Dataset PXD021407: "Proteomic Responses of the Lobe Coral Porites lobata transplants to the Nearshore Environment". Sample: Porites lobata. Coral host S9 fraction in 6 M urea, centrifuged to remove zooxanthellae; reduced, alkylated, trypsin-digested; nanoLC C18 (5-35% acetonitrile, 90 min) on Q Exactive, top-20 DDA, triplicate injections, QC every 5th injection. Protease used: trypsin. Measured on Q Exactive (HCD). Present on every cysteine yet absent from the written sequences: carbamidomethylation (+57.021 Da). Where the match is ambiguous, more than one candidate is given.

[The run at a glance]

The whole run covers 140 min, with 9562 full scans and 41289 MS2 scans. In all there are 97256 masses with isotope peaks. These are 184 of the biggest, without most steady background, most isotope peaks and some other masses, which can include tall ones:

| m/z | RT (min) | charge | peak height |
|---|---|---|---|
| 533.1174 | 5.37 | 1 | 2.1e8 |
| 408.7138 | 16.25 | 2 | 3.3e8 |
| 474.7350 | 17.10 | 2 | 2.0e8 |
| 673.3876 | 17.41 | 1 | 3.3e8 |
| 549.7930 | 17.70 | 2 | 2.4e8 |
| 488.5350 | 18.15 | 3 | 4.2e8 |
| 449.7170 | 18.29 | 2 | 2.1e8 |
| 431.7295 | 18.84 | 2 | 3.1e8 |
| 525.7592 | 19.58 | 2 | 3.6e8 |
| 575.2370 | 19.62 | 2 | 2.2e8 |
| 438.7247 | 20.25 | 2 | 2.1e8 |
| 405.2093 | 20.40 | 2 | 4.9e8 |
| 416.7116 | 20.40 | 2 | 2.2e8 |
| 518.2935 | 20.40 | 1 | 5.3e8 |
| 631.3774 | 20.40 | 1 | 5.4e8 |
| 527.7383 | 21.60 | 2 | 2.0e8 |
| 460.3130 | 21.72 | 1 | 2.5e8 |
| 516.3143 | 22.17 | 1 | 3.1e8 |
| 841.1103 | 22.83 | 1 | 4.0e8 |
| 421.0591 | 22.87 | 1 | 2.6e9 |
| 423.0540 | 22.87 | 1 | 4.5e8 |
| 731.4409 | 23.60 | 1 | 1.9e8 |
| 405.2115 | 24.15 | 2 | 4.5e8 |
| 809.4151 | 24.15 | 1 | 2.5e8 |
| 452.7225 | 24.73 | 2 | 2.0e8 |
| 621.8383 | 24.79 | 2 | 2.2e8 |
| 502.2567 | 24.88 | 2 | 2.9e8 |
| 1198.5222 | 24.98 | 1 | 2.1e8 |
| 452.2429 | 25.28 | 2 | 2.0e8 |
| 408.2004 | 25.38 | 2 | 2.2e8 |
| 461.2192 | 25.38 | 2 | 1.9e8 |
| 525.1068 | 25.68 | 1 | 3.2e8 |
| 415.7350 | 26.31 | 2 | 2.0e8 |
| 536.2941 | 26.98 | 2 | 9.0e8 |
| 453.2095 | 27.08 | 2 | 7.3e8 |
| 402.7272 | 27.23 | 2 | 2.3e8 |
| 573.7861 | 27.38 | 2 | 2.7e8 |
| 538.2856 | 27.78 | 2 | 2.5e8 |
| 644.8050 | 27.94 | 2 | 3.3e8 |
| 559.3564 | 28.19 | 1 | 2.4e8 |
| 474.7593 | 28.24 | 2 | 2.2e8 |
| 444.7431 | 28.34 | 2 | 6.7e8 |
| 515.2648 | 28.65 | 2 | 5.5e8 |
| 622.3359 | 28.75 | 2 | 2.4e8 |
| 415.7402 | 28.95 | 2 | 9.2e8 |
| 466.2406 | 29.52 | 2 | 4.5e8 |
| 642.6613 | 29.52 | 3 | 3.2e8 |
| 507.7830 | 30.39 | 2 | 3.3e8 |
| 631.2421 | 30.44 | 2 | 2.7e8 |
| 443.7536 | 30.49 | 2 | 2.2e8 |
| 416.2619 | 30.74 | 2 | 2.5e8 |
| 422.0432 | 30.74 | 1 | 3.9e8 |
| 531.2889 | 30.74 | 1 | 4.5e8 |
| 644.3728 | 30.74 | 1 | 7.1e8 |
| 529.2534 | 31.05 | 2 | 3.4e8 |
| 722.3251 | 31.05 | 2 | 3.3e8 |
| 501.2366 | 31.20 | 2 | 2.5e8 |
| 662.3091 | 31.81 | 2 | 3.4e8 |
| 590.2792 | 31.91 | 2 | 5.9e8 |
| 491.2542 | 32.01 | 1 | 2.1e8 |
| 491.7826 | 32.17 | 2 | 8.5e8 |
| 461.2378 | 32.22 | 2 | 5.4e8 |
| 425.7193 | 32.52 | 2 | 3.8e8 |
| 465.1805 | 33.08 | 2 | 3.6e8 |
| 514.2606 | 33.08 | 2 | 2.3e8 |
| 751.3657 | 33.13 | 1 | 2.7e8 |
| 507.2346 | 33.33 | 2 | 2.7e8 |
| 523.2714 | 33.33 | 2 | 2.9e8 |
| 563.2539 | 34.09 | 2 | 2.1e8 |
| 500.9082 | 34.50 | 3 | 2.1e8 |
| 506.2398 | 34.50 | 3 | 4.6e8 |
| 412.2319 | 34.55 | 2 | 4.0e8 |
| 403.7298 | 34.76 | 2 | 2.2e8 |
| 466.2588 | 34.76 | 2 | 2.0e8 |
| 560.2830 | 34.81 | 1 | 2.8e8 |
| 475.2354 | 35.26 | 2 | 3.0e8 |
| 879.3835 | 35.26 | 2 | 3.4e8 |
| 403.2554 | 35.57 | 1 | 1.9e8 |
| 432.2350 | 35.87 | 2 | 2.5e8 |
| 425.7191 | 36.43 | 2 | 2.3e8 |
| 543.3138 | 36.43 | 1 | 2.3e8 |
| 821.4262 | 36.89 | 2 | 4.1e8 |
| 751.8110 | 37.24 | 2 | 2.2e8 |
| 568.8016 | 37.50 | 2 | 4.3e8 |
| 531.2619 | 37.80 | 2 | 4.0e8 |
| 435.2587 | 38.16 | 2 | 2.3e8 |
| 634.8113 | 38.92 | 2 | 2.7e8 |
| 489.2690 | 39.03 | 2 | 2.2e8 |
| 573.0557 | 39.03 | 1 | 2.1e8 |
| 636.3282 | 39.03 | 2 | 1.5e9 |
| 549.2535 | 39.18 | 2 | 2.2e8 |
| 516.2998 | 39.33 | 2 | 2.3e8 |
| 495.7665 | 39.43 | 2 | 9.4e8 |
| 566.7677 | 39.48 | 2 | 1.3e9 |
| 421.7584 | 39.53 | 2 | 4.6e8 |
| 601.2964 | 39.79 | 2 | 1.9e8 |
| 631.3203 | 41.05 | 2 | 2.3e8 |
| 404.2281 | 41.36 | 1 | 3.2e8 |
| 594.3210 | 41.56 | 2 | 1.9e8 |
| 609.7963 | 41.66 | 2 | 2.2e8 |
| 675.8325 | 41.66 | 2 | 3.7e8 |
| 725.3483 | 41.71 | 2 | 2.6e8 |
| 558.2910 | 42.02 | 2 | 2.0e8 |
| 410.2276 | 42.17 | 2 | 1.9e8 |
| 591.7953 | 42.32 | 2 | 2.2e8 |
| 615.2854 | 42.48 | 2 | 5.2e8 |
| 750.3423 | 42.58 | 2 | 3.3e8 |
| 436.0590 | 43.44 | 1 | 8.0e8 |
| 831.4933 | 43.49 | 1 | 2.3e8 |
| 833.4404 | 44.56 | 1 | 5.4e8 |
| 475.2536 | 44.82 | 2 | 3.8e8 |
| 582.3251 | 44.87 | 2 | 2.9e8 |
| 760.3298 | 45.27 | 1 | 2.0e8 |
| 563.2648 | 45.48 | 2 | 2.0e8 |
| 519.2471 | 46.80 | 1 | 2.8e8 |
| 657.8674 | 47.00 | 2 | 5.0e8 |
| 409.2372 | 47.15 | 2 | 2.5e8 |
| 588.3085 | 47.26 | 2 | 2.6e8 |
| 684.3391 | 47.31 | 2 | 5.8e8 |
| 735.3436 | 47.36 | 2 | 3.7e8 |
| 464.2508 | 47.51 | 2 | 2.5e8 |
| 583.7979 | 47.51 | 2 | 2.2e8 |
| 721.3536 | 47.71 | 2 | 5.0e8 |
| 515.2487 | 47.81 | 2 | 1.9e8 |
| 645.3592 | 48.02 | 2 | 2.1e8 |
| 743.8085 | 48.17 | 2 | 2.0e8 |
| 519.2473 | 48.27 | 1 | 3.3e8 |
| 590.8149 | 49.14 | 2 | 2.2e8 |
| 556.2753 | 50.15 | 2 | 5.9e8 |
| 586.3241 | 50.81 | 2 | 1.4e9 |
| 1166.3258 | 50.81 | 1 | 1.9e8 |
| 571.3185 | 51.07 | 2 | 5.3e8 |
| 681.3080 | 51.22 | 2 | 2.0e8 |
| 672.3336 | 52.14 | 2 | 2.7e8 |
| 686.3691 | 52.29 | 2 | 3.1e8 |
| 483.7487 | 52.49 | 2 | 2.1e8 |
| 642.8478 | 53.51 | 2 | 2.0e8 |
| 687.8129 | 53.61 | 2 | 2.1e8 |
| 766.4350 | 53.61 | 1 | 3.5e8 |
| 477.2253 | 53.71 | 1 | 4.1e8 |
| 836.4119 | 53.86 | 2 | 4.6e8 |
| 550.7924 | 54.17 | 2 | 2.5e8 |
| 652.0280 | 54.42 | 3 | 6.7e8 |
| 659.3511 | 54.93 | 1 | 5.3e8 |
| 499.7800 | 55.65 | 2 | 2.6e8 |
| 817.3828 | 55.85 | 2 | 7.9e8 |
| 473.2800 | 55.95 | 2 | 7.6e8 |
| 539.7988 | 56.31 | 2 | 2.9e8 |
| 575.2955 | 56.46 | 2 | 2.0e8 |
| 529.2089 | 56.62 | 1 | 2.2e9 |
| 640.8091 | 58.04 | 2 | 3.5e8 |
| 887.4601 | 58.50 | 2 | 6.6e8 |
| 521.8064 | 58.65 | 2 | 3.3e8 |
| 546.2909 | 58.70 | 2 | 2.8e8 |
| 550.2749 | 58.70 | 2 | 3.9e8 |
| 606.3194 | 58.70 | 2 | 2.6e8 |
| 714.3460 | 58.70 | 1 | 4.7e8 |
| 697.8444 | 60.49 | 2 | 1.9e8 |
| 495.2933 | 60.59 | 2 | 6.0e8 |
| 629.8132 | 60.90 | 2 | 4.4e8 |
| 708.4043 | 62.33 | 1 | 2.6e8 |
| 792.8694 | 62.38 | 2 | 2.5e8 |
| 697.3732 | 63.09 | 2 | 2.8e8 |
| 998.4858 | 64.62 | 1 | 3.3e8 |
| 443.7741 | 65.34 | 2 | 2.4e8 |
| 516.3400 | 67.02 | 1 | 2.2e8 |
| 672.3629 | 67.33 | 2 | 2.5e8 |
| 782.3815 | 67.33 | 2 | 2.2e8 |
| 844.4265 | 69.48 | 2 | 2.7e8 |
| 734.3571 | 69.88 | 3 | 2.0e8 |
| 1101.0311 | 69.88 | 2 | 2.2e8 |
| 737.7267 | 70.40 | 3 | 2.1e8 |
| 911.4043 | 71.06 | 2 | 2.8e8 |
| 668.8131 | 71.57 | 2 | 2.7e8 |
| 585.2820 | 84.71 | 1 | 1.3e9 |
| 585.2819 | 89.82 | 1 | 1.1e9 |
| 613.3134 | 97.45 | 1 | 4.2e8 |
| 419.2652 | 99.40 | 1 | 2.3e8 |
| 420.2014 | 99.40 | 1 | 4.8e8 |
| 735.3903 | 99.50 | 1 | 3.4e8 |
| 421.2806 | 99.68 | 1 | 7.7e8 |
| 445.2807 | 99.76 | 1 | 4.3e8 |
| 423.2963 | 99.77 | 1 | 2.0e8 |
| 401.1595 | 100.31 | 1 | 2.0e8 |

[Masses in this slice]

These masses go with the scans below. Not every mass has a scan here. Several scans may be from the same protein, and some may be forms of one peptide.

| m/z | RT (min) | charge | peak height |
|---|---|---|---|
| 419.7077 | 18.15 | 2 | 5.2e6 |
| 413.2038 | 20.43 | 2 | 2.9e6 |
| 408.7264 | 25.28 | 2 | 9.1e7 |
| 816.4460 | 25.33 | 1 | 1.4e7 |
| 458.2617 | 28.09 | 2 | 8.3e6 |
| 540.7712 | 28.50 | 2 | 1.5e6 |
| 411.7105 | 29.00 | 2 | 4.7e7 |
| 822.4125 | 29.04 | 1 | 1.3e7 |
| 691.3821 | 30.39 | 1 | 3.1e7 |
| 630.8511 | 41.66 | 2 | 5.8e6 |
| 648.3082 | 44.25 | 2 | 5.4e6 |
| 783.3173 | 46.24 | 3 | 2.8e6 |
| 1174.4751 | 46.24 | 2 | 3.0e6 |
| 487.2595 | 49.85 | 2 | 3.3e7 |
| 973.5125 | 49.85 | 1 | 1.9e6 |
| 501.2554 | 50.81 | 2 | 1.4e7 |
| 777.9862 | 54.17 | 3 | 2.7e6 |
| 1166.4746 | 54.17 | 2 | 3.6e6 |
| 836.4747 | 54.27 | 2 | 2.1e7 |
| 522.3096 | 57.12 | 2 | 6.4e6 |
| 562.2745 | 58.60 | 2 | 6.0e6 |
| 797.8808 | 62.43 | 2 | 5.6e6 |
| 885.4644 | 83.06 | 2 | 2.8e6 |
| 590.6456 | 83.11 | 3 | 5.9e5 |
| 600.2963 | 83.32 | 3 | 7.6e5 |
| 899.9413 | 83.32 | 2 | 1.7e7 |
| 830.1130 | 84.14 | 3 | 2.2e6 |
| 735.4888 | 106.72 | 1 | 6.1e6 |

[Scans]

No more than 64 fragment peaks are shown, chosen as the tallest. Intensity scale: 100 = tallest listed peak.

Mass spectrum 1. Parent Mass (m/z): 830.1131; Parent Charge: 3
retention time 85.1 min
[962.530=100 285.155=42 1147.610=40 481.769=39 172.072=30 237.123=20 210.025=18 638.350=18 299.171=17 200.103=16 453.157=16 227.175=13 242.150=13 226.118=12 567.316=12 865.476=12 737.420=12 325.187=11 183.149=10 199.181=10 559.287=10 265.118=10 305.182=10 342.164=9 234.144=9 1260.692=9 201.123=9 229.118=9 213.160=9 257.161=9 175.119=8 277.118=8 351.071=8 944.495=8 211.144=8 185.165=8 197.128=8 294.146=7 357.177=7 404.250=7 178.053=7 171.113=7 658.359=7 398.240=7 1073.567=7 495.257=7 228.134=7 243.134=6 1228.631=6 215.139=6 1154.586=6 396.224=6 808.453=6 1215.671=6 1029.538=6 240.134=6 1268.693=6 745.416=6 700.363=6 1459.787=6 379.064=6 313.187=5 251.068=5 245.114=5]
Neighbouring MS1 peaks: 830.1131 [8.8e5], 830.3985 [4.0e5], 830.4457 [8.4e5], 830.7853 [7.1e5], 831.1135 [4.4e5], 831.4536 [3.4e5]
Peptide call: GNIINMSSLVAQIGQPGAVAYVASK (confident, 99%)
Source protein: 17-beta-hydroxysteroid dehydrogenase 14 (PLOB_00006510, A0ABN8N8V4)
What each peak is:
internal VA: 171.113
b2: 172.072
internal LV-CO: 185.165
internal II-CO: 199.181
internal AQ: 200.103
internal SL: 201.123
internal LV: 213.160
internal QP: 226.118
internal II: 227.175
internal NI: 228.134
y2: 234.144
internal QI: 242.150
a3: 257.161
b3: 285.155
internal VAQ: 299.171
y3: 305.182
internal AQI: 313.187
internal PGAV: 325.187
internal IGQP: 396.224
b4: 398.240
y4: 404.250
y10++: 481.769
b5-NH3: 495.257
internal PGAVAY: 559.287
y5: 567.316
y6: 638.350
y7: 737.420
y8: 808.453
y9: 865.476
y10: 962.530
b10: 1029.538
y11-NH3: 1073.567
y12: 1147.610
b12: 1228.631
y13: 1260.692
y15: 1459.787

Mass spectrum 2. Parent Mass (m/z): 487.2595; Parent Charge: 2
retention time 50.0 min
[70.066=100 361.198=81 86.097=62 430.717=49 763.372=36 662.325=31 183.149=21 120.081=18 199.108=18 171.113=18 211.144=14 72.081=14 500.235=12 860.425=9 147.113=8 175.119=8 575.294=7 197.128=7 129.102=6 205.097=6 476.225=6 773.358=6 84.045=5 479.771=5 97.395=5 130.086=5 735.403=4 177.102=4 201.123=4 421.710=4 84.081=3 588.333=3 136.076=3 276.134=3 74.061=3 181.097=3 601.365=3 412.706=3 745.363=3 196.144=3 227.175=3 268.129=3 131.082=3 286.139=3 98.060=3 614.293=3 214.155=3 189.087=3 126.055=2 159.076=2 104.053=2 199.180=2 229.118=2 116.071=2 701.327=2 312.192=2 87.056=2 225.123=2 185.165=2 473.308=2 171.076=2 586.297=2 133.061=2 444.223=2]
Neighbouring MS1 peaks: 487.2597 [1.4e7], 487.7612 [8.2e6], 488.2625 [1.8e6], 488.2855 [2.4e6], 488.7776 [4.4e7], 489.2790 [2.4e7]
Peptide call: LPTSVDWR (confident, 99%)
Source protein: Cathepsin L (PLOB_00011558, A0ABN8QVF4)
What each peak is:
imm(P): 70.066
imm(V): 72.081
imm(T): 74.061
imm(L/I): 86.097
internal TS-H2O: 171.076
internal PT-CO: 171.113
y1: 175.119
internal PT-H2O: 181.097
a2: 183.149
internal TS: 189.087
internal PT: 199.108
b2: 211.144
internal PTS-H2O: 268.129
internal PTS: 286.139
b3: 312.192
y2: 361.198
y7-H2O++: 421.710
y7++: 430.717
y3: 476.225
internal PTSVD: 500.235
y4: 575.294
y5: 662.325
y6-H2O: 745.363
y6: 763.372
y7: 860.425

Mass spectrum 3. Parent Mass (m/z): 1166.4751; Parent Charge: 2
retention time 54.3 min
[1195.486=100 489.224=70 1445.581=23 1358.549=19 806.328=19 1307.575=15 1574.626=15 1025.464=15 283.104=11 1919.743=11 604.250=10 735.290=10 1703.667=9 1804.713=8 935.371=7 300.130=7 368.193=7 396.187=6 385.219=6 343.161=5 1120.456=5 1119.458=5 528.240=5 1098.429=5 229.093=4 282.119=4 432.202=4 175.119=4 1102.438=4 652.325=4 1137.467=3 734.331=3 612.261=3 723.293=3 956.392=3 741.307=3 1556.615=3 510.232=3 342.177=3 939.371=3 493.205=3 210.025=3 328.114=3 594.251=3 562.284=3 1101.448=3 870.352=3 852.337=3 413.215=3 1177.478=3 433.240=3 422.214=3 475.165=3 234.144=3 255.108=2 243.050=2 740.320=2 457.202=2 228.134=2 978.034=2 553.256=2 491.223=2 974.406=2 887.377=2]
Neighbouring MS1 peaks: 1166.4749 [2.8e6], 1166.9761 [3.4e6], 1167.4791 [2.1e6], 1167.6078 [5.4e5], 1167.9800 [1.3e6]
Peptide call: ANGGIDTEESYPYEAMDGPCR (confident, 98%)
Source protein: Cathepsin L (PLOB_00011558, A0ABN8QVF4)
What each peak is:
y1: 175.119
internal GGI: 228.134
internal NGG: 229.093
b4-H2O: 282.119
b4-NH3: 283.104
b4: 300.130
internal NGGI: 342.177
internal GGID: 343.161
a5: 385.219
b5-NH3: 396.187
b5: 413.215
y3: 432.202
internal DTEE: 475.165
y4: 489.224
b6-H2O: 510.232
b6: 528.240
y5: 604.250
b7-NH3: 612.261
y12++: 723.293
y6: 735.290
b8-H2O: 740.320
b8-NH3: 741.307
y7: 806.328
y14++: 852.337
b9-NH3: 870.352
b9: 887.377
y8: 935.371
b10-H2O: 956.392
b10: 974.406
y9: 1098.429
b11-H2O: 1119.458
b11-H2O iso1: 1120.456
b11: 1137.467
y10-H2O: 1177.478
y10: 1195.486
y11: 1358.549
y12: 1445.581
y13-H2O: 1556.615
y13: 1574.626
y14: 1703.667
y15: 1804.713
y16: 1919.743

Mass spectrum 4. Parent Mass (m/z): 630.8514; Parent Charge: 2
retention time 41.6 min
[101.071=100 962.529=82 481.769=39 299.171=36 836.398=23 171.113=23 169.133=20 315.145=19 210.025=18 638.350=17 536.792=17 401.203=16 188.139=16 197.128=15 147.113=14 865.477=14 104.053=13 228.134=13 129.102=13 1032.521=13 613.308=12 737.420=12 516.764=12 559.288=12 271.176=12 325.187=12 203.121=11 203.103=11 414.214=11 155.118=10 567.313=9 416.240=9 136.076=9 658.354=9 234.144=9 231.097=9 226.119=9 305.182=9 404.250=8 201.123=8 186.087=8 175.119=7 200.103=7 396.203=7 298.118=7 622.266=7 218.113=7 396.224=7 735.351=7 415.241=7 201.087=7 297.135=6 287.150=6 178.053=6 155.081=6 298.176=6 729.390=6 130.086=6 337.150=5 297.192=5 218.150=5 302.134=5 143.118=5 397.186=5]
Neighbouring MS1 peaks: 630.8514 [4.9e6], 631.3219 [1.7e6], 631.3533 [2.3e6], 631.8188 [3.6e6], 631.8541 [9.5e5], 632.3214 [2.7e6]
Against scan 1, the neutral mass is about 1227.63 Da lighter. Shared peaks include that scan's y3, y4, y5, y6, y7, y9, y10 and y10++.
Peptide call: IGQPGAVAYVASK (confident, 99%)
Source protein: 17-beta-hydroxysteroid dehydrogenase 14 (PLOB_00006510, A0ABN8N8V4)
What each peak is:
imm(Q): 101.071
y1-H2O: 129.102
y1-NH3: 130.086
imm(Y): 136.076
a2: 143.118
y1: 147.113
b2: 171.113
internal PGA: 226.119
internal GAV: 228.134
y2: 234.144
a3: 271.176
b3: 299.171
y3: 305.182
internal PGAV: 325.187
b4: 396.224
y4: 404.250
y10++: 481.769
y11-H2O++: 536.792
internal PGAVAY: 559.288
y5: 567.313
y6: 638.350
y7: 737.420
y9: 865.477
y10: 962.529

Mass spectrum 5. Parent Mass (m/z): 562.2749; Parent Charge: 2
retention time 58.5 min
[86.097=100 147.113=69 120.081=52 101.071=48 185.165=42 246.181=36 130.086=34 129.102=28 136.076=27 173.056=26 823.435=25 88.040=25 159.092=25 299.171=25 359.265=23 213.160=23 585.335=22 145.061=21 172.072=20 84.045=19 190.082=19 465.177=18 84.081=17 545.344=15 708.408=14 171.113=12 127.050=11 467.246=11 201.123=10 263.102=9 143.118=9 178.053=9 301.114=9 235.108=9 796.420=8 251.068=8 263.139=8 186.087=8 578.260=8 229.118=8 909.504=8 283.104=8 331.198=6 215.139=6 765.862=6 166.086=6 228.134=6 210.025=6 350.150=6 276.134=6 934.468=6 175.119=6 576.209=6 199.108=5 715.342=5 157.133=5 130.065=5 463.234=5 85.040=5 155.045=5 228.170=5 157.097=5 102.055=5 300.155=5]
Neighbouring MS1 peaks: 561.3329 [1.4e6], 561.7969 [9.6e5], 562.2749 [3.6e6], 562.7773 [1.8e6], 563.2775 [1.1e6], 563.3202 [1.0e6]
Peptide call: DGQDYWLVK (confident, 99%)
Source protein: Cathepsin L (PLOB_00011558, A0ABN8QVF4)
What each peak is:
imm(Q-NH3): 84.045
imm(K-NH3): 84.081
imm(L/I): 86.097
a1: 88.040
imm(Q): 101.071
y1-H2O: 129.102
y1-NH3: 130.086
imm(Y): 136.076
a2: 145.061
y1: 147.113
b2-H2O: 155.045
imm(W): 159.092
b2: 173.056
internal LV-CO: 185.165
internal GQ: 186.087
internal LV: 213.160
y2-H2O: 228.170
y2: 246.181
b3-H2O: 283.104
b3: 301.114
internal YW: 350.150
y3: 359.265
internal YWL: 463.234
internal DYW: 465.177
y7-H2O++: 467.246
y4: 545.344
internal DYWL: 578.260
y5: 708.408
y6: 823.435
y7-NH3: 934.468

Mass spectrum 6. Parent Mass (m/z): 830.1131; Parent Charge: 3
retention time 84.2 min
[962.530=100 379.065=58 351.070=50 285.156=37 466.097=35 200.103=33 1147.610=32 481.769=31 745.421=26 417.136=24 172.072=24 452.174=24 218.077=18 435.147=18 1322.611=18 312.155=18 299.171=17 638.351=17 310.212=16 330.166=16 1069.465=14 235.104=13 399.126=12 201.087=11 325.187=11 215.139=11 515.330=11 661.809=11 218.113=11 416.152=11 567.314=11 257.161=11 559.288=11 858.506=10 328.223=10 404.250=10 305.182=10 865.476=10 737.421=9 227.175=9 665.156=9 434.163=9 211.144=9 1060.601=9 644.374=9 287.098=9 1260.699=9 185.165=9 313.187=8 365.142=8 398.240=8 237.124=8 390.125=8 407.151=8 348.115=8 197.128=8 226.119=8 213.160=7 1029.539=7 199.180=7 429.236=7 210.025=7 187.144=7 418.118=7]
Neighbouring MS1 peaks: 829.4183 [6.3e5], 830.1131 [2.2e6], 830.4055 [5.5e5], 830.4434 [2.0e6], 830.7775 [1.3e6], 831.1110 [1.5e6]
The same precursor as scan 1. The peaks in common include scan 1's y5, y6, y7, y9, y10, y10++, y12 and y13.
Peptide call: GNIINMSSLVAQIGQPGAVAYVASK (confident, 99%)
Source protein: 17-beta-hydroxysteroid dehydrogenase 14 (PLOB_00006510, A0ABN8N8V4)
What each peak is:
b2: 172.072
internal PGA: 226.119
a3: 257.161
b3: 285.156
internal VAQ: 299.171
y3: 305.182
internal AQI: 313.187
internal PGAV: 325.187
b4: 398.240
y4: 404.250
y10++: 481.769
internal PGAVAY: 559.288
y5: 567.314
y6: 638.351
y7: 737.421
y9: 865.476
y10: 962.530
b10: 1029.539
y12: 1147.610
y13: 1260.699

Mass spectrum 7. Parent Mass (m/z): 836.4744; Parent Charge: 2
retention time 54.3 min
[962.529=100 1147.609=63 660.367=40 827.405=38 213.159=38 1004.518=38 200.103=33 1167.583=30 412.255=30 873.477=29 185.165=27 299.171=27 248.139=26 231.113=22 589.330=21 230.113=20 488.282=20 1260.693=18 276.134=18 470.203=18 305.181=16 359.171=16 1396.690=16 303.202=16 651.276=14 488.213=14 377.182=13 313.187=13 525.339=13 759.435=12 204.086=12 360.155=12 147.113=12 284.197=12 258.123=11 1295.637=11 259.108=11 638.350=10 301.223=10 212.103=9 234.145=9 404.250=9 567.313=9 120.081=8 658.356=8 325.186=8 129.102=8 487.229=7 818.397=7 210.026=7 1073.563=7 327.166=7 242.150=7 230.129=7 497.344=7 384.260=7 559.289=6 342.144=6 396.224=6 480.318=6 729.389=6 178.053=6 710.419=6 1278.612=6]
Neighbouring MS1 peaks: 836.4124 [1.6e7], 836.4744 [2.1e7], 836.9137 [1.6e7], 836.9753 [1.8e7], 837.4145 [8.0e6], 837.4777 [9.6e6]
Against scan 4, the neutral mass is about 411.25 Da heavier. Recurring here: scan 4's y1, y2, y3, y4, y5, y6 and y10. Moved by the same mass: that scan's b3 to 710.419 (b7 here).
Peptide call: LVAQIGQPGAVAYVASK (confident, 99%)
Source protein: 17-beta-hydroxysteroid dehydrogenase 14 (PLOB_00006510, A0ABN8N8V4)
What each peak is:
y1-H2O: 129.102
y1: 147.113
a2: 185.165
b2: 213.159
y2: 234.145
internal AVA: 242.150
b3: 284.197
internal VAQ: 299.171
y3: 305.181
internal AQI: 313.187
internal PGAV: 325.186
a4: 384.260
internal IGQP: 396.224
y4: 404.250
b4: 412.255
a5: 497.344
b5: 525.339
internal PGAVAY: 559.289
y5: 567.313
y6: 638.350
b7: 710.419
y10: 962.529
y11-NH3: 1073.563
y12: 1147.609
y13: 1260.693

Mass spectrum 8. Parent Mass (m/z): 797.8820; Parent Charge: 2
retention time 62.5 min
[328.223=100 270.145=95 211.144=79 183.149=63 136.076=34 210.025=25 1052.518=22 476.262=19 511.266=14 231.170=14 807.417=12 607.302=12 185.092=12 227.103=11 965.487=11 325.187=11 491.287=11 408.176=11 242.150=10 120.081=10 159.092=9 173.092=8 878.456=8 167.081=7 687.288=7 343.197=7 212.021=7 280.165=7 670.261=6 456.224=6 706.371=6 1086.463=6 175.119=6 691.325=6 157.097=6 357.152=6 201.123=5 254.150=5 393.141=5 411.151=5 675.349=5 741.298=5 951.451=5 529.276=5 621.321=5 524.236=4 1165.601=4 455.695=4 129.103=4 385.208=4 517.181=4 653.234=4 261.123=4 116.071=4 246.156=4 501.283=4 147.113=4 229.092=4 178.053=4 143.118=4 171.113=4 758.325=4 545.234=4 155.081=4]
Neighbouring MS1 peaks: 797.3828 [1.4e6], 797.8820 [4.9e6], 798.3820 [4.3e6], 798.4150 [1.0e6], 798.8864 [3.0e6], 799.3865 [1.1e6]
Peptide call: NNQCGIATSASYPLV (confident, 99%)
Source protein: Cathepsin L (PLOB_00011558, A0ABN8QVF4)
What each peak is:
imm(Y): 136.076
b2: 229.092
y2: 231.170
internal GIA: 242.150
y3: 328.223
internal GIAT: 343.197
b3: 357.152
y4: 491.287
b4: 517.181
b6-NH3: 670.261
b6: 687.288
b7-NH3: 741.298
b7: 758.325
b11-H2O: 1086.463

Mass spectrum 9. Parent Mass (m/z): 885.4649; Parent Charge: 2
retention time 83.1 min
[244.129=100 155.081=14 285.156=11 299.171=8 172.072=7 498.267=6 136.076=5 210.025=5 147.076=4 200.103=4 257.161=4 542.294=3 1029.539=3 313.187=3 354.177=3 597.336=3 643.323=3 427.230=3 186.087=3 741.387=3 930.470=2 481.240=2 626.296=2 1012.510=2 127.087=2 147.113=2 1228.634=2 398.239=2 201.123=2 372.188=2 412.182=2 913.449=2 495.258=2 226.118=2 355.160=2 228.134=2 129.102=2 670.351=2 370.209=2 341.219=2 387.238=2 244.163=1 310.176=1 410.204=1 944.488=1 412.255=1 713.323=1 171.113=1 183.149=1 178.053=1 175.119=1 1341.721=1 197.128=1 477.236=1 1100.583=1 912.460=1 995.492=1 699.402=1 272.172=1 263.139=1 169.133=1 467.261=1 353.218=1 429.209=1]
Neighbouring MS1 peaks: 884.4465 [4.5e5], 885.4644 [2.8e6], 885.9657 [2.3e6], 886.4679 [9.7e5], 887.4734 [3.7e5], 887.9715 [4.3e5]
Compared with scan 1, the neutral mass is about 718.40 Da lighter. Recurring here: that scan's b2, b3, b4, b10 and b12. Shifted by that mass: scan 1's y9 to 147.076 (y2 here), y10 to 244.129 (y3 here), y12 to 429.209 (y5 here), y13 to 542.294 (y6 here), y15 to 741.387 (y8 here).
Peptide call: GNIINMSSLVAQIGQPGA (confident, 99%)
Source protein: 17-beta-hydroxysteroid dehydrogenase 14 (PLOB_00006510, A0ABN8N8V4)
What each peak is:
internal PG-CO: 127.087
y2: 147.076
internal PG: 155.081
internal VA: 171.113
b2: 172.072
internal GQ: 186.087
internal AQ: 200.103
internal SL: 201.123
y3-H2O: 226.118
internal NI: 228.134
y3: 244.129
a3: 257.161
b3: 285.156
internal VAQ: 299.171
internal AQI: 313.187
internal NII: 341.219
y4-H2O: 354.177
y4-NH3: 355.160
internal AQIG: 370.209
y4: 372.188
b4: 398.239
y5-NH3: 412.182
internal LVAQ: 412.255
internal QIGQ: 427.230
y5: 429.209
b5-NH3: 495.258
y6: 542.294
b6-NH3: 626.296
b6: 643.323
y7: 670.351
b7-NH3: 713.323
y8: 741.387
b9-H2O: 912.460
b9-NH3: 913.449
b9: 930.470
b10-NH3: 1012.510
b10: 1029.539
b11: 1100.583
b12: 1228.634
b13: 1341.721

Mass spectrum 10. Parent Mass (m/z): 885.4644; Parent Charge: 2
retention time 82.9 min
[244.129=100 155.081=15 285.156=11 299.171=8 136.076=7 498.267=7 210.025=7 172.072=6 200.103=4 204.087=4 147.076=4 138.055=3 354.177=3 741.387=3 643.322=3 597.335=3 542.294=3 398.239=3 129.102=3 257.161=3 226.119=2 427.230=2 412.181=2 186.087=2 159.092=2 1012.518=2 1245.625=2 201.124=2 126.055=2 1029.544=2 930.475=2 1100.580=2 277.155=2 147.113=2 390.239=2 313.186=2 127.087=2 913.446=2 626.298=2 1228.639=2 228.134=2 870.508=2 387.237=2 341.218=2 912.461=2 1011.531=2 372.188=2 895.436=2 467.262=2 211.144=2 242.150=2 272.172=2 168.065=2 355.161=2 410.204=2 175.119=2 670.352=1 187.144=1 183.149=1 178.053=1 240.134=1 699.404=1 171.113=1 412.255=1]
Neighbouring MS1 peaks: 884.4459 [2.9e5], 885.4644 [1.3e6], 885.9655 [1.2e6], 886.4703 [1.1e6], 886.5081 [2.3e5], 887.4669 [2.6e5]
Same precursor as scan 9 and at about the same time. Shared peaks include that scan's b11, b12, y2, y3, y4, y6, y7 and y8.
Peptide call: GNIINMSSLVAQIGQPGA (confident, 99%)
Source protein: 17-beta-hydroxysteroid dehydrogenase 14 (PLOB_00006510, A0ABN8N8V4)
What each peak is:
internal PG-CO: 127.087
y2: 147.076
internal PG: 155.081
internal VA: 171.113
b2: 172.072
internal GQ: 186.087
internal AQ: 200.103
internal SL: 201.124
y3-H2O: 226.119
internal NI: 228.134
internal QI: 242.150
y3: 244.129
a3: 257.161
b3: 285.156
internal VAQ: 299.171
internal AQI: 313.186
internal NII: 341.218
y4-H2O: 354.177
y4-NH3: 355.161
y4: 372.188
b4: 398.239
y5-NH3: 412.181
internal LVAQ: 412.255
internal QIGQ: 427.230
y6: 542.294
b6-NH3: 626.298
b6: 643.322
y7: 670.352
y8: 741.387
b9-H2O: 912.461
b9-NH3: 913.446
b9: 930.475
b10-H2O: 1011.531
b10-NH3: 1012.518
b10: 1029.544
b11: 1100.580
b12: 1228.639

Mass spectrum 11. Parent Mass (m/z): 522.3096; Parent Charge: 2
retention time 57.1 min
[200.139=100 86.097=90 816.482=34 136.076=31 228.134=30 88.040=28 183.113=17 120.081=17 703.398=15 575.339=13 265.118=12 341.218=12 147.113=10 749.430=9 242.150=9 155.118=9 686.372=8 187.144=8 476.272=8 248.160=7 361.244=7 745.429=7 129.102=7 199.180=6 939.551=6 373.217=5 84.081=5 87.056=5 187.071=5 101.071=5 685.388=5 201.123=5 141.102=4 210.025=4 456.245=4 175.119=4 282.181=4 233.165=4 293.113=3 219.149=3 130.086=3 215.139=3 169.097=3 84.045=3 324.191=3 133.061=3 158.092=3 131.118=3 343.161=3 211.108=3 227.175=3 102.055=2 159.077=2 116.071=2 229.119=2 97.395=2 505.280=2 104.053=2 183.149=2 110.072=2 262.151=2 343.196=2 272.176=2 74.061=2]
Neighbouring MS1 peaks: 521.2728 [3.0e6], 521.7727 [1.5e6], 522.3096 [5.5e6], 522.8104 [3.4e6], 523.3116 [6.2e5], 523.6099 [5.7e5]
Peptide call: NLLQVDLTK (confident, 99%)
Source protein: cAMP-dependent protein kinase (PLOB_00018521, A0ABN8RHH1)
What each peak is:
imm(T): 74.061
imm(Q-NH3): 84.045
imm(K-NH3): 84.081
imm(L/I): 86.097
a1: 87.056
imm(D): 88.040
imm(Q): 101.071
y1-H2O: 129.102
y1-NH3: 130.086
y1: 147.113
internal LT-CO: 187.144
internal LL-CO: 199.180
a2: 200.139
internal DL-CO: 201.123
b2-NH3: 211.108
internal LT: 215.139
internal LL: 227.175
b2: 228.134
internal DL: 229.119
internal LQ: 242.150
y2: 248.160
b3-NH3: 324.191
b3: 341.218
internal QVD: 343.161
y6-H2O++: 343.196
y3: 361.244
internal LQVD: 456.245
y4: 476.272
y5: 575.339
y6-H2O: 685.388
y6-NH3: 686.372
y6: 703.398
y7: 816.482

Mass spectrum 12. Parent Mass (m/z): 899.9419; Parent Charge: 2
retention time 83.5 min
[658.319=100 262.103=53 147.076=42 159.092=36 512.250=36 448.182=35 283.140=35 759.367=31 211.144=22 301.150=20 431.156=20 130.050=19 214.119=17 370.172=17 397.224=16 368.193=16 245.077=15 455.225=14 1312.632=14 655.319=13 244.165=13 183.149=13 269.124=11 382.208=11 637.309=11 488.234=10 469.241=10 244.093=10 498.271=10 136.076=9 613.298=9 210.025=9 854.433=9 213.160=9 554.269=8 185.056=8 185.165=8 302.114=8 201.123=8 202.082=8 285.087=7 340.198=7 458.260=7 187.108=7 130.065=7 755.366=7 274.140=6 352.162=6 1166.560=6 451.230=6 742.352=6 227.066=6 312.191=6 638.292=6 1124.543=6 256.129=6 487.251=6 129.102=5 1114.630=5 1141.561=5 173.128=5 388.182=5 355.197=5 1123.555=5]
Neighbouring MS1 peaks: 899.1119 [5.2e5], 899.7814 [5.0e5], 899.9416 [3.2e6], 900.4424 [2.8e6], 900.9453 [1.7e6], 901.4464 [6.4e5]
Peptide call: VNSVSPGNVWTPLWDQ (confident, 99%)
Source protein: 17-beta-hydroxysteroid dehydrogenase 14 (PLOB_00006510, A0ABN8N8V4)
What each peak is:
y1-NH3: 130.050
y1: 147.076
imm(W): 159.092
internal PL-CO: 183.149
internal SV: 187.108
internal NS: 202.082
internal PL: 211.144
b2: 214.119
y2-H2O: 244.093
y2-NH3: 245.077
internal SVS-H2O: 256.129
y2: 262.103
internal PGN: 269.124
internal SVS: 274.140
b3-H2O: 283.140
b3: 301.150
internal WD: 302.114
internal TPL: 312.191
internal PGNV: 368.193
b4-H2O: 382.208
internal NSVS: 388.182
internal PLW: 397.224
y3-NH3: 431.156
y3: 448.182
b5-H2O: 469.241
b5: 487.251
internal WTPL: 498.271
internal PLWD: 512.250
internal PGNVW: 554.269
internal PGNVWT: 655.319
y5: 658.319
b8: 755.366
y6: 759.367
b9: 854.433
b11-H2O: 1123.555
b11-NH3: 1124.543
b11: 1141.561
y11: 1312.632

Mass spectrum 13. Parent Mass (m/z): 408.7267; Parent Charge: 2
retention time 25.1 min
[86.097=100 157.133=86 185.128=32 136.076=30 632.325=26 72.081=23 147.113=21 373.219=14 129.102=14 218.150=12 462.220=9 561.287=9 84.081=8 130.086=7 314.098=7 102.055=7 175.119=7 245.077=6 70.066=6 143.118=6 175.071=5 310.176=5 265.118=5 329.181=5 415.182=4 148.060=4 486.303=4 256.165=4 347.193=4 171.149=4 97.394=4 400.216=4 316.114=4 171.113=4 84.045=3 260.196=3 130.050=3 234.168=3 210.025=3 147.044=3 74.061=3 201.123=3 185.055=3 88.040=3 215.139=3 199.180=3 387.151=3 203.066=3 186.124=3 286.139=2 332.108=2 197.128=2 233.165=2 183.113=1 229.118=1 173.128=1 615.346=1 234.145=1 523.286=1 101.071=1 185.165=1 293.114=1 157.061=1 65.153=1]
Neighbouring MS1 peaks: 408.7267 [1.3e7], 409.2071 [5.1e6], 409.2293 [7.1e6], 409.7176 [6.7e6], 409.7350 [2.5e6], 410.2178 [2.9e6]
Peptide call: ALAVDEAK (confident, 99%)
Source protein: 17-beta-hydroxysteroid dehydrogenase 14 (PLOB_00006510, A0ABN8N8V4)
What each peak is:
imm(V): 72.081
imm(E-H2O): 84.045
imm(K-NH3): 84.081
imm(L/I): 86.097
imm(D): 88.040
imm(E): 102.055
y1-H2O: 129.102
y1-NH3: 130.086
internal AV-CO: 143.118
y1: 147.113
a2: 157.133
internal AV: 171.113
b2: 185.128
y2-NH3: 201.123
y2: 218.150
internal DE: 245.077
b3: 256.165
internal AVD: 286.139
internal DEA: 316.114
y3-H2O: 329.181
y3: 347.193
prec-NH3++: 400.216
internal AVDE: 415.182
y4: 462.220
y5: 561.287
y6: 632.325

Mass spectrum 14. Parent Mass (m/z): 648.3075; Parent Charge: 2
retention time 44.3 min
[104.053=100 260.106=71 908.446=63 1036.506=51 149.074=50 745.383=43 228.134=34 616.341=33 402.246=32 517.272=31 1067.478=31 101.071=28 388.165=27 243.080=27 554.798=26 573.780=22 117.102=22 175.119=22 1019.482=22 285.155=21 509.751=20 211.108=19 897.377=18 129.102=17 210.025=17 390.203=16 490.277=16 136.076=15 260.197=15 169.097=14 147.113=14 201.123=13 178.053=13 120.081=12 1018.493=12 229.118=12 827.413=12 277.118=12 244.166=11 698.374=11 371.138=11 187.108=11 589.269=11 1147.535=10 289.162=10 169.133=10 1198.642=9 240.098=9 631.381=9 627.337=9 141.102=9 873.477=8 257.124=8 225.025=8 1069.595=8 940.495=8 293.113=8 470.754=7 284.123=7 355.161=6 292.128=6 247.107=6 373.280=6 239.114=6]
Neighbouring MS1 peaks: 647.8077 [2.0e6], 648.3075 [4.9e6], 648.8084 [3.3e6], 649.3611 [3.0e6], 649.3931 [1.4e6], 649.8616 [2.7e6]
Peptide call: MQQYEVDLNR (confident, 99%)
Source protein: Succinate dehydrogenase [ubiquinone] iron-sulfur subunit, mitochondrial (PLOB_00039602, A0ABN8MZN1)
What each peak is:
imm(Q): 101.071
imm(M): 104.053
imm(Y): 136.076
y1: 175.119
internal EV-CO: 201.123
internal EV-H2O: 211.108
internal LN: 228.134
internal EV: 229.118
b2-NH3: 243.080
internal QQ: 257.124
b2: 260.106
y2: 289.162
internal QY: 292.128
internal YE: 293.113
b3-NH3: 371.138
b3: 388.165
y3: 402.246
y8-H2O++: 509.751
y4: 517.272
y9-H2O++: 573.780
y5: 616.341
y6: 745.383
y7: 908.446
y8-H2O: 1018.493
y8-NH3: 1019.482
y8: 1036.506
y9-NH3: 1147.535

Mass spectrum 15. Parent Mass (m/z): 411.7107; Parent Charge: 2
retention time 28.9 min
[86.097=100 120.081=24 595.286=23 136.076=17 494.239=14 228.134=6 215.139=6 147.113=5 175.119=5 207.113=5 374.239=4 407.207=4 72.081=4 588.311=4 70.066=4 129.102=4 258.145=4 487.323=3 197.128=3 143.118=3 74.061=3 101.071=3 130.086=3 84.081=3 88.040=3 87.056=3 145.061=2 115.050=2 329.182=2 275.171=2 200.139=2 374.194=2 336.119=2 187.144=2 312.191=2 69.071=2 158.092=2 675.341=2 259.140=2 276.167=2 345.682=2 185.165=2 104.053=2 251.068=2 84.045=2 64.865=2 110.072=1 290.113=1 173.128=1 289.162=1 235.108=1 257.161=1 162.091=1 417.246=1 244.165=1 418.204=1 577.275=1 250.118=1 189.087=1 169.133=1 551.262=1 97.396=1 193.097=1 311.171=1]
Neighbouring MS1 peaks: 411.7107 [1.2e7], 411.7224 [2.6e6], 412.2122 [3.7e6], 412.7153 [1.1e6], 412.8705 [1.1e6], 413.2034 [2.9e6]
Peptide call: GGITSMTR (confident, 99%)
Source protein: 17-beta-hydroxysteroid dehydrogenase 14 (PLOB_00006510, A0ABN8N8V4)
What each peak is:
imm(T): 74.061
imm(L/I): 86.097
a2: 87.056
imm(M): 104.053
b2: 115.050
y1-NH3: 158.092
y1: 175.119
internal IT-CO: 187.144
internal TS: 189.087
internal IT-H2O: 197.128
a3: 200.139
internal IT: 215.139
b3: 228.134
y2-NH3: 259.140
y2: 276.167
b4-H2O: 311.171
b4: 329.182
y6-H2O++: 345.682
y7-H2O++: 374.194
y3: 407.207
y4: 494.239
y5-H2O: 577.275
y5: 595.286

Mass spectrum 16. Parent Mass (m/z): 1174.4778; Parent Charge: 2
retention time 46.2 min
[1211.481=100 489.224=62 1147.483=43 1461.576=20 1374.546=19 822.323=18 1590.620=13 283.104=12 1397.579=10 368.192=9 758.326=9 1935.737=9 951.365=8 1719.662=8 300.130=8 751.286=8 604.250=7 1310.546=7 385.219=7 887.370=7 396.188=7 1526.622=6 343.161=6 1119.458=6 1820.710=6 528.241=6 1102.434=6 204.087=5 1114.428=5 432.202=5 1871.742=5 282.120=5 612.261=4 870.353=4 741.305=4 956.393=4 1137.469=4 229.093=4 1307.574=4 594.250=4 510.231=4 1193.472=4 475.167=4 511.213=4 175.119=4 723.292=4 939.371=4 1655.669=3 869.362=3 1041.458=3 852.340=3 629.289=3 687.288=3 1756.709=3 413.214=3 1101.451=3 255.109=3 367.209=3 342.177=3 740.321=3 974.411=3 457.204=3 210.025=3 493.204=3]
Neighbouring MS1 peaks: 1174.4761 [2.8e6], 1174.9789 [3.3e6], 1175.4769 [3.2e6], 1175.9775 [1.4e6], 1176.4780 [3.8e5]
Relative to scan 3, this peptide measures about 16.01 Da heavier. Shared peaks include that scan's b6, b9, b10, b11, y1, y3, y4 and y5. Moved by the same mass: that scan's y6 to 751.286, y7 to 822.323, y8 to 951.365, y9 to 1114.428, y10 to 1211.481.
Peptide call: ANGGIDTEESYPYEAM[+15.9949]DGPCR (confident, 98%)
Source protein: Cathepsin L (PLOB_00011558, A0ABN8QVF4)
What each peak is:
y1: 175.119
internal NGG: 229.093
b4-H2O: 282.120
b4-NH3: 283.104
b4: 300.130
internal NGGI: 342.177
internal GGID: 343.161
a5: 385.219
b5-NH3: 396.188
b5: 413.214
y3: 432.202
internal DTEE: 475.167
y4: 489.224
b6-H2O: 510.231
b6-NH3: 511.213
b6: 528.241
y5: 604.250
b7-NH3: 612.261
b7: 629.289
y6-CH4SO: 687.288
b8-H2O: 740.321
b8-NH3: 741.305
y6: 751.286
b8: 758.326
y7: 822.323
b9-H2O: 869.362
b9-NH3: 870.353
b9: 887.370
y8: 951.365
b10-H2O: 956.393
b10: 974.411
y9: 1114.428
b11-H2O: 1119.458
b11: 1137.469
y10-CH4SO: 1147.483
y10-H2O: 1193.472
y10: 1211.481
y11-CH4SO: 1310.546
y11: 1374.546
b13: 1397.579
y12: 1461.576
b14: 1526.622
y13: 1590.620
y14-CH4SO: 1655.669
y14: 1719.662
y15-CH4SO: 1756.709
y15: 1820.710
y16-CH4SO: 1871.742
y16: 1935.737

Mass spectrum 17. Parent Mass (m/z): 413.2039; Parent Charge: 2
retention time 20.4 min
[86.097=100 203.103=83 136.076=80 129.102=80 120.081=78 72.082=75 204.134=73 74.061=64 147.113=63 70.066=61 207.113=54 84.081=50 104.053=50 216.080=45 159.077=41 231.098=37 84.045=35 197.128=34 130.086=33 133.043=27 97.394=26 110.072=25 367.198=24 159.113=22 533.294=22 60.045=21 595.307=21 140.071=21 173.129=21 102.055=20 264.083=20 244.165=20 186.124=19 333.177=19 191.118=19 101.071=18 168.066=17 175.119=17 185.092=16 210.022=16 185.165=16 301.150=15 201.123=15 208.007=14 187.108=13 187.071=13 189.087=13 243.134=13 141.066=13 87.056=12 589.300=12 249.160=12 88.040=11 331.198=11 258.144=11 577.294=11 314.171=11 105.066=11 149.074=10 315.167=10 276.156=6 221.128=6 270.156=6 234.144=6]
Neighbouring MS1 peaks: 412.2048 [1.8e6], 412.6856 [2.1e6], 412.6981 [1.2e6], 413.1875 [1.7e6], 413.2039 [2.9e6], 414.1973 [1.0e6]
Peptide call: TEVEYGK (probable, 95%)
Source protein: Succinate dehydrogenase [ubiquinone] iron-sulfur subunit, mitochondrial (PLOB_00039602, A0ABN8MZN1)
What each peak is:
imm(V): 72.082
a1: 74.061
imm(E-H2O): 84.045
imm(K-NH3): 84.081
imm(E): 102.055
y1-H2O: 129.102
y1-NH3: 130.086
imm(Y): 136.076
y1: 147.113
y2-H2O: 186.124
y2-NH3: 187.108
a2: 203.103
y2: 204.134
b2: 231.098
y3: 367.198
y5-H2O: 577.294
y5: 595.307

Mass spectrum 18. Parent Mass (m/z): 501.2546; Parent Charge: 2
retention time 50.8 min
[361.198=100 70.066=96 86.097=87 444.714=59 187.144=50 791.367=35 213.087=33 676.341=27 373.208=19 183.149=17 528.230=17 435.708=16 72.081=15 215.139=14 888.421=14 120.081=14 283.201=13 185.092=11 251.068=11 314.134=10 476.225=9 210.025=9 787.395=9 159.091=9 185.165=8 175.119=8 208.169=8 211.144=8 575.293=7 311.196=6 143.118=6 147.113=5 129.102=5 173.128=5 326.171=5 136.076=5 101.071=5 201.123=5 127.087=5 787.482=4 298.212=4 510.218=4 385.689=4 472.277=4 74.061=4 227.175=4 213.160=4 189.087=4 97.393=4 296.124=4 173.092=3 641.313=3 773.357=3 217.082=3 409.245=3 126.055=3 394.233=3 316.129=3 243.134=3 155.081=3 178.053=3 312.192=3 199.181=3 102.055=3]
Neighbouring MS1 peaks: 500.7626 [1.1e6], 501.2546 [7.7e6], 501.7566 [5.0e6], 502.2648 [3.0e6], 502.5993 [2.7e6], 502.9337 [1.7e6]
Peptide call: IPDTVDWR (possible, 50%); LPDTVDWR (possible, 50%)
I/L variants: identical fragment masses.
Source protein: Cathepsin L (PLOB_00011558, A0ABN8QVF4)
What each peak is under the best match:
imm(P): 70.066
imm(V): 72.081
imm(T): 74.061
imm(L/I): 86.097
imm(W): 159.091
internal TV-CO: 173.128
y1: 175.119
a2: 183.149
internal PD-CO: 185.092
internal DT-CO: 189.087
internal TV: 201.123
b2: 211.144
internal PD: 213.087
internal DT: 217.082
internal PDT-H2O: 296.124
internal PDT: 314.134
b3: 326.171
y2: 361.198
y7-H2O++: 435.708
y7++: 444.714
y3: 476.225
internal PDTVD: 528.230
y4: 575.293
b6: 641.313
y5: 676.341
y6-H2O: 773.357
y6: 791.367
y7: 888.421

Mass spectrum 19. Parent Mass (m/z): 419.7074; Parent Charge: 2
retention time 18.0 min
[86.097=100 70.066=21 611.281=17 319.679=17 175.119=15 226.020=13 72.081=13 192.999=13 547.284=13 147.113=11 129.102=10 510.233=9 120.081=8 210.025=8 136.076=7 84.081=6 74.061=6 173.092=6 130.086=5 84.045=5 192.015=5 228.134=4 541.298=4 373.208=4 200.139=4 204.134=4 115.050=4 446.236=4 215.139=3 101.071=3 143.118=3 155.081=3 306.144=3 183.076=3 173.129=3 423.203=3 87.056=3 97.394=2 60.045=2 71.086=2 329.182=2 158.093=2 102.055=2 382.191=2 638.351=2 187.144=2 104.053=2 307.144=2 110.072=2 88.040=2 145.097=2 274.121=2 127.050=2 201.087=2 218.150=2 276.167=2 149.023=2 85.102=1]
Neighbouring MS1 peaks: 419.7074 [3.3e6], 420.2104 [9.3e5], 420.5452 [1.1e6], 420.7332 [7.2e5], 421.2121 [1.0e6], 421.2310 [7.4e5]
Compared with scan 15, the neutral mass is about 15.99 Da heavier. Shared peaks include that scan's b2, b3, b4, y1 and y2. Shifted by that mass: that scan's y3 to 423.203, y4 to 510.233, y5 to 611.281.
Peptide call: GGITSM[+15.9949]TR (confident, 99%)
Source protein: 17-beta-hydroxysteroid dehydrogenase 14 (PLOB_00006510, A0ABN8N8V4)
What each peak is:
imm(S): 60.045
imm(T): 74.061
imm(L/I): 86.097
a2: 87.056
imm(M): 104.053
b2: 115.050
y1-NH3: 158.093
y1: 175.119
internal IT-CO: 187.144
a3: 200.139
internal IT: 215.139
b3: 228.134
y2: 276.167
y5++: 306.144
b4: 329.182
y7-H2O++: 382.191
y3: 423.203
y4-CH4SO: 446.236
y4: 510.233
y5-CH4SO: 547.284
y5: 611.281

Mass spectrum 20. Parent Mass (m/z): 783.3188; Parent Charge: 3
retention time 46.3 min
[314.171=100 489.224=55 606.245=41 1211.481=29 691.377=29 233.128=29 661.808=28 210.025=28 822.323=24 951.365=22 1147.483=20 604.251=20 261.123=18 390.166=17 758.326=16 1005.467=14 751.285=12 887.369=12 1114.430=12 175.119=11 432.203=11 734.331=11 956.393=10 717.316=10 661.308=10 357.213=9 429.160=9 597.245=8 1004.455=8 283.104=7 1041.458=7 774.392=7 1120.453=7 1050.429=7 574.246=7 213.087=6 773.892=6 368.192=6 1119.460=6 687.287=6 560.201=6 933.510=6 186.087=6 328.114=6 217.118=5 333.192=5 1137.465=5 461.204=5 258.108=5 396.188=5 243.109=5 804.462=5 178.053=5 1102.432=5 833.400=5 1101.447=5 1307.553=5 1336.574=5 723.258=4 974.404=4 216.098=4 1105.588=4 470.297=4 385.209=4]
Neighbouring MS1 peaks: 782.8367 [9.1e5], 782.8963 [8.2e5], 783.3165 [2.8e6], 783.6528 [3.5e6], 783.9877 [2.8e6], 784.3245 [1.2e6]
The same neutral mass as scan 16, in a different charge state and at about the same time. Shared peaks include that scan's y3, y4, y5, y6, y7, y8, y9 and y10.
Peptide call: ANGGIDTEESYPYEAM[+15.9949]DGPCR (confident, 99%)
Source protein: Cathepsin L (PLOB_00011558, A0ABN8QVF4)
What each peak is:
y1: 175.119
b2: 186.087
internal YP-CO: 233.128
b3: 243.109
internal YP: 261.123
b4-NH3: 283.104
internal PYE: 390.166
b5-NH3: 396.188
y3: 432.203
internal PYEA: 461.204
y4: 489.224
y10-CH4SO++: 574.246
y5: 604.251
y10++: 606.245
y6-CH4SO: 687.287
y6: 751.285
b8: 758.326
y7: 822.323
b9: 887.369
y8: 951.365
b10-H2O: 956.393
b10: 974.404
y9-CH4SO: 1050.429
y9: 1114.430
b11-H2O: 1119.460
b11: 1137.465
y10-CH4SO: 1147.483
y10: 1211.481

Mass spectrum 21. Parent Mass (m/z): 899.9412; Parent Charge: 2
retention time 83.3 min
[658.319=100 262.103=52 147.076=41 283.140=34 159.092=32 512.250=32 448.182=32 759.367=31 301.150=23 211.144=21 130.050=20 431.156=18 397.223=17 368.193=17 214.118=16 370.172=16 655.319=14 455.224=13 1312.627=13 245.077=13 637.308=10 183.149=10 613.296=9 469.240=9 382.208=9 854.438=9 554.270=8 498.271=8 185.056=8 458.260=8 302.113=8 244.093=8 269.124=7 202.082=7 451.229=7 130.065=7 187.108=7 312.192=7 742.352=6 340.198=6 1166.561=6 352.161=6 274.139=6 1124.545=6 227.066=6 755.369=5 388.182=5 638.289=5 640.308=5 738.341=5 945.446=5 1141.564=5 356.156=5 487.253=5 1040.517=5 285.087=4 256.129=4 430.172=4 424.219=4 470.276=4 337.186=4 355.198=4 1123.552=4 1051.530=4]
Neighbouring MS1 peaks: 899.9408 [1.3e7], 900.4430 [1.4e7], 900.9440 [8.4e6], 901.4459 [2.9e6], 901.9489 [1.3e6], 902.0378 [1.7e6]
The same precursor as scan 12 and at about the same time. Recurring here: that scan's b9, b11, y1, y2, y3, y5, y6 and y11.
Peptide call: VNSVSPGNVWTPLWDQ (confident, 99%)
Source protein: 17-beta-hydroxysteroid dehydrogenase 14 (PLOB_00006510, A0ABN8N8V4)
What each peak is:
y1-NH3: 130.050
y1: 147.076
imm(W): 159.092
internal PL-CO: 183.149
internal SV: 187.108
internal NS: 202.082
internal PL: 211.144
b2: 214.118
y2-H2O: 244.093
y2-NH3: 245.077
internal SVS-H2O: 256.129
y2: 262.103
internal PGN: 269.124
internal SVS: 274.139
b3-H2O: 283.140
b3: 301.150
internal WD: 302.113
internal TPL: 312.192
internal SPGN: 356.156
internal PGNV: 368.193
b4-H2O: 382.208
internal NSVS: 388.182
internal PLW: 397.223
y3-H2O: 430.172
y3-NH3: 431.156
y3: 448.182
b5-H2O: 469.240
b5: 487.253
internal WTPL: 498.271
internal PLWD: 512.250
internal PGNVW: 554.270
y5-H2O: 640.308
internal PGNVWT: 655.319
y5: 658.319
b8-NH3: 738.341
b8: 755.369
y6: 759.367
b9: 854.438
y7: 945.446
b10: 1040.517
b11-H2O: 1123.552
b11-NH3: 1124.545
b11: 1141.564
y11: 1312.627

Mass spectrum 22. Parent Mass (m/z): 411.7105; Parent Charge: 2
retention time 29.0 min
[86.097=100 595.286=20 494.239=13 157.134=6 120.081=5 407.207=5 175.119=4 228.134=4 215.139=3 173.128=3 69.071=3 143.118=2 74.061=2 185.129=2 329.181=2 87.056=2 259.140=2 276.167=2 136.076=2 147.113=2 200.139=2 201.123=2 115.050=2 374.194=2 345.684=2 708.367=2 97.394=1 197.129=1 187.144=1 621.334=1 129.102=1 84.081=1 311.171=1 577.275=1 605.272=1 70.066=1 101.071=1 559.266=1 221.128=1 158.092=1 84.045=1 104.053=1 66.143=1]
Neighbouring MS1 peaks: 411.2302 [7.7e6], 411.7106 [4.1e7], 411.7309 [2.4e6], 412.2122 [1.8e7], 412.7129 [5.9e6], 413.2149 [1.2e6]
Same precursor as scan 15 and at about the same time. Recurring here: that scan's b2, b3, b4, y1, y2, y3, y4 and y5.
Peptide call: GGITSMTR (confident, 99%)
Source protein: 17-beta-hydroxysteroid dehydrogenase 14 (PLOB_00006510, A0ABN8N8V4)
What each peak is:
imm(T): 74.061
imm(L/I): 86.097
a2: 87.056
imm(M): 104.053
b2: 115.050
y1-NH3: 158.092
y1: 175.119
internal IT-CO: 187.144
internal IT-H2O: 197.129
a3: 200.139
internal IT: 215.139
b3: 228.134
y2-NH3: 259.140
y2: 276.167
b4-H2O: 311.171
b4: 329.181
y6-H2O++: 345.684
y7-H2O++: 374.194
y3: 407.207
y4: 494.239
y5-H2O: 577.275
y5: 595.286
y6: 708.367

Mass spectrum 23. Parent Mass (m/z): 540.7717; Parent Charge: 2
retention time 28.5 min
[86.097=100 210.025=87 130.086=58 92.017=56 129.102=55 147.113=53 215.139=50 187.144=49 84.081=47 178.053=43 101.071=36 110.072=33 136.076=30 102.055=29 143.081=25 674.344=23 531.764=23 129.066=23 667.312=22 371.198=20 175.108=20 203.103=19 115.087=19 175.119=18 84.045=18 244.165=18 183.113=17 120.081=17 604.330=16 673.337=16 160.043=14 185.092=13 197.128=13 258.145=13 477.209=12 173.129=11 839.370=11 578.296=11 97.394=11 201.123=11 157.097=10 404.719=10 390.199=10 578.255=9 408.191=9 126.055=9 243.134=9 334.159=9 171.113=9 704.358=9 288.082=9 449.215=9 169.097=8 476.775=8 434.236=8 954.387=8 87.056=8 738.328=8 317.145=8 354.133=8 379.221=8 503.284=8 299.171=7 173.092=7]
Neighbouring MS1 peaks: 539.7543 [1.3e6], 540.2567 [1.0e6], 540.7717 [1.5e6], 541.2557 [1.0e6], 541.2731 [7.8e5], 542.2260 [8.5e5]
Peptide call: [-17.0265]-QVEHTLNEK (likely, 65%)
Source protein: cAMP-dependent protein kinase (PLOB_00018521, A0ABN8RHH1), if the peptide is right
What each peak is:
a1: 84.045
imm(K-NH3): 84.081
imm(L/I): 86.097
imm(N): 87.056
imm(Q): 101.071
imm(E): 102.055
imm(H): 110.072
y1-H2O: 129.102
y1-NH3: 130.086
y1: 147.113
a2: 183.113
y2-H2O: 258.145
y6++: 371.198
y3: 390.199
a4: 449.215
b4: 477.209
y4: 503.284
prec-H2O++: 531.764
b5: 578.255
y5: 604.330
b6-H2O: 673.337

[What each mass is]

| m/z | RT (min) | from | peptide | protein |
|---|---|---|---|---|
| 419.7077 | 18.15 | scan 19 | GGITSM[+15.9949]TR | 17-beta-hydroxysteroid dehydrogenase 14 (A0ABN8N8V4) |
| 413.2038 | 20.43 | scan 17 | TEVEYGK | Succinate dehydrogenase [ubiquinone] iron-sulfur subunit, mitochondrial (A0ABN8MZN1) |
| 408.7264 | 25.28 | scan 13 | ALAVDEAK | 17-beta-hydroxysteroid dehydrogenase 14 (A0ABN8N8V4) |
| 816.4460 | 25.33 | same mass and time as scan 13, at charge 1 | ALAVDEAK | 17-beta-hydroxysteroid dehydrogenase 14 (A0ABN8N8V4) |
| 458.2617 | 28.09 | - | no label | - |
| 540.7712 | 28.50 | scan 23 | [-17.0265]-QVEHTLNEK (uncertain) | cAMP-dependent protein kinase (A0ABN8RHH1), if the peptide is right |
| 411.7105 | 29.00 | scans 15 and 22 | GGITSMTR | 17-beta-hydroxysteroid dehydrogenase 14 (A0ABN8N8V4) |
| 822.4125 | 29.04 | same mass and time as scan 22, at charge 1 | GGITSMTR | 17-beta-hydroxysteroid dehydrogenase 14 (A0ABN8N8V4) |
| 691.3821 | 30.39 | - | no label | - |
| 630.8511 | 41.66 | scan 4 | IGQPGAVAYVASK | 17-beta-hydroxysteroid dehydrogenase 14 (A0ABN8N8V4) |
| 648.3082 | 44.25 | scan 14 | MQQYEVDLNR | Succinate dehydrogenase [ubiquinone] iron-sulfur subunit, mitochondrial (A0ABN8MZN1) |
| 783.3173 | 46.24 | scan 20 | ANGGIDTEESYPYEAM[+15.9949]DGPCR | Cathepsin L (A0ABN8QVF4) |
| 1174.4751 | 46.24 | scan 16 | ANGGIDTEESYPYEAM[+15.9949]DGPCR | Cathepsin L (A0ABN8QVF4) |
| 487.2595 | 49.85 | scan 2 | LPTSVDWR | Cathepsin L (A0ABN8QVF4) |
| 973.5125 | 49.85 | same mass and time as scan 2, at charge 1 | LPTSVDWR | Cathepsin L (A0ABN8QVF4) |
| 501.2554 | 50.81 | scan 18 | IPDTVDWR (I or L uncertain) | Cathepsin L (A0ABN8QVF4) |
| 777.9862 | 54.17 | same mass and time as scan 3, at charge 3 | ANGGIDTEESYPYEAMDGPCR | Cathepsin L (A0ABN8QVF4) |
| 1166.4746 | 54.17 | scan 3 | ANGGIDTEESYPYEAMDGPCR | Cathepsin L (A0ABN8QVF4) |
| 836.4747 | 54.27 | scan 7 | LVAQIGQPGAVAYVASK | 17-beta-hydroxysteroid dehydrogenase 14 (A0ABN8N8V4) |
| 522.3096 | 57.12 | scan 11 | NLLQVDLTK | cAMP-dependent protein kinase (A0ABN8RHH1) |
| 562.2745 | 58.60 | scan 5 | DGQDYWLVK | Cathepsin L (A0ABN8QVF4) |
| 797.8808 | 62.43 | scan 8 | NNQCGIATSASYPLV | Cathepsin L (A0ABN8QVF4) |
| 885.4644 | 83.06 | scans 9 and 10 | GNIINMSSLVAQIGQPGA | 17-beta-hydroxysteroid dehydrogenase 14 (A0ABN8N8V4) |
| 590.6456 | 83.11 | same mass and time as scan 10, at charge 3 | GNIINMSSLVAQIGQPGA | 17-beta-hydroxysteroid dehydrogenase 14 (A0ABN8N8V4) |
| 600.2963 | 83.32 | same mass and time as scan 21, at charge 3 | VNSVSPGNVWTPLWDQ | 17-beta-hydroxysteroid dehydrogenase 14 (A0ABN8N8V4) |
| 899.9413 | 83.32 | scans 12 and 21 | VNSVSPGNVWTPLWDQ | 17-beta-hydroxysteroid dehydrogenase 14 (A0ABN8N8V4) |
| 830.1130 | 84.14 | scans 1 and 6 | GNIINMSSLVAQIGQPGAVAYVASK | 17-beta-hydroxysteroid dehydrogenase 14 (A0ABN8N8V4) |
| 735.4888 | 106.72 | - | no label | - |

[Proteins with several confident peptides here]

- Scans 1, 4, 6, 7, 9, 10, 12, 13, 15, 19, 21 and 22: 7 peptides of 17-beta-hydroxysteroid dehydrogenase 14 (PLOB_00006510, A0ABN8N8V4). These scans cover residues 140-180 and 185-200 of its 268 residues.
- Scans 2, 3, 5, 8, 16, 18 and 20: 5 peptides of Cathepsin L (PLOB_00011558, A0ABN8QVF4). These scans cover residues 476-483, 554-574, 651-659, 811-818 and 1013-1027 of its 1027 residues.
- Scans 14 and 17: 2 peptides of Succinate dehydrogenase [ubiquinone] iron-sulfur subunit, mitochondrial (PLOB_00039602, A0ABN8MZN1). These scans cover residues 61-70 and 164-170 of its 298 residues.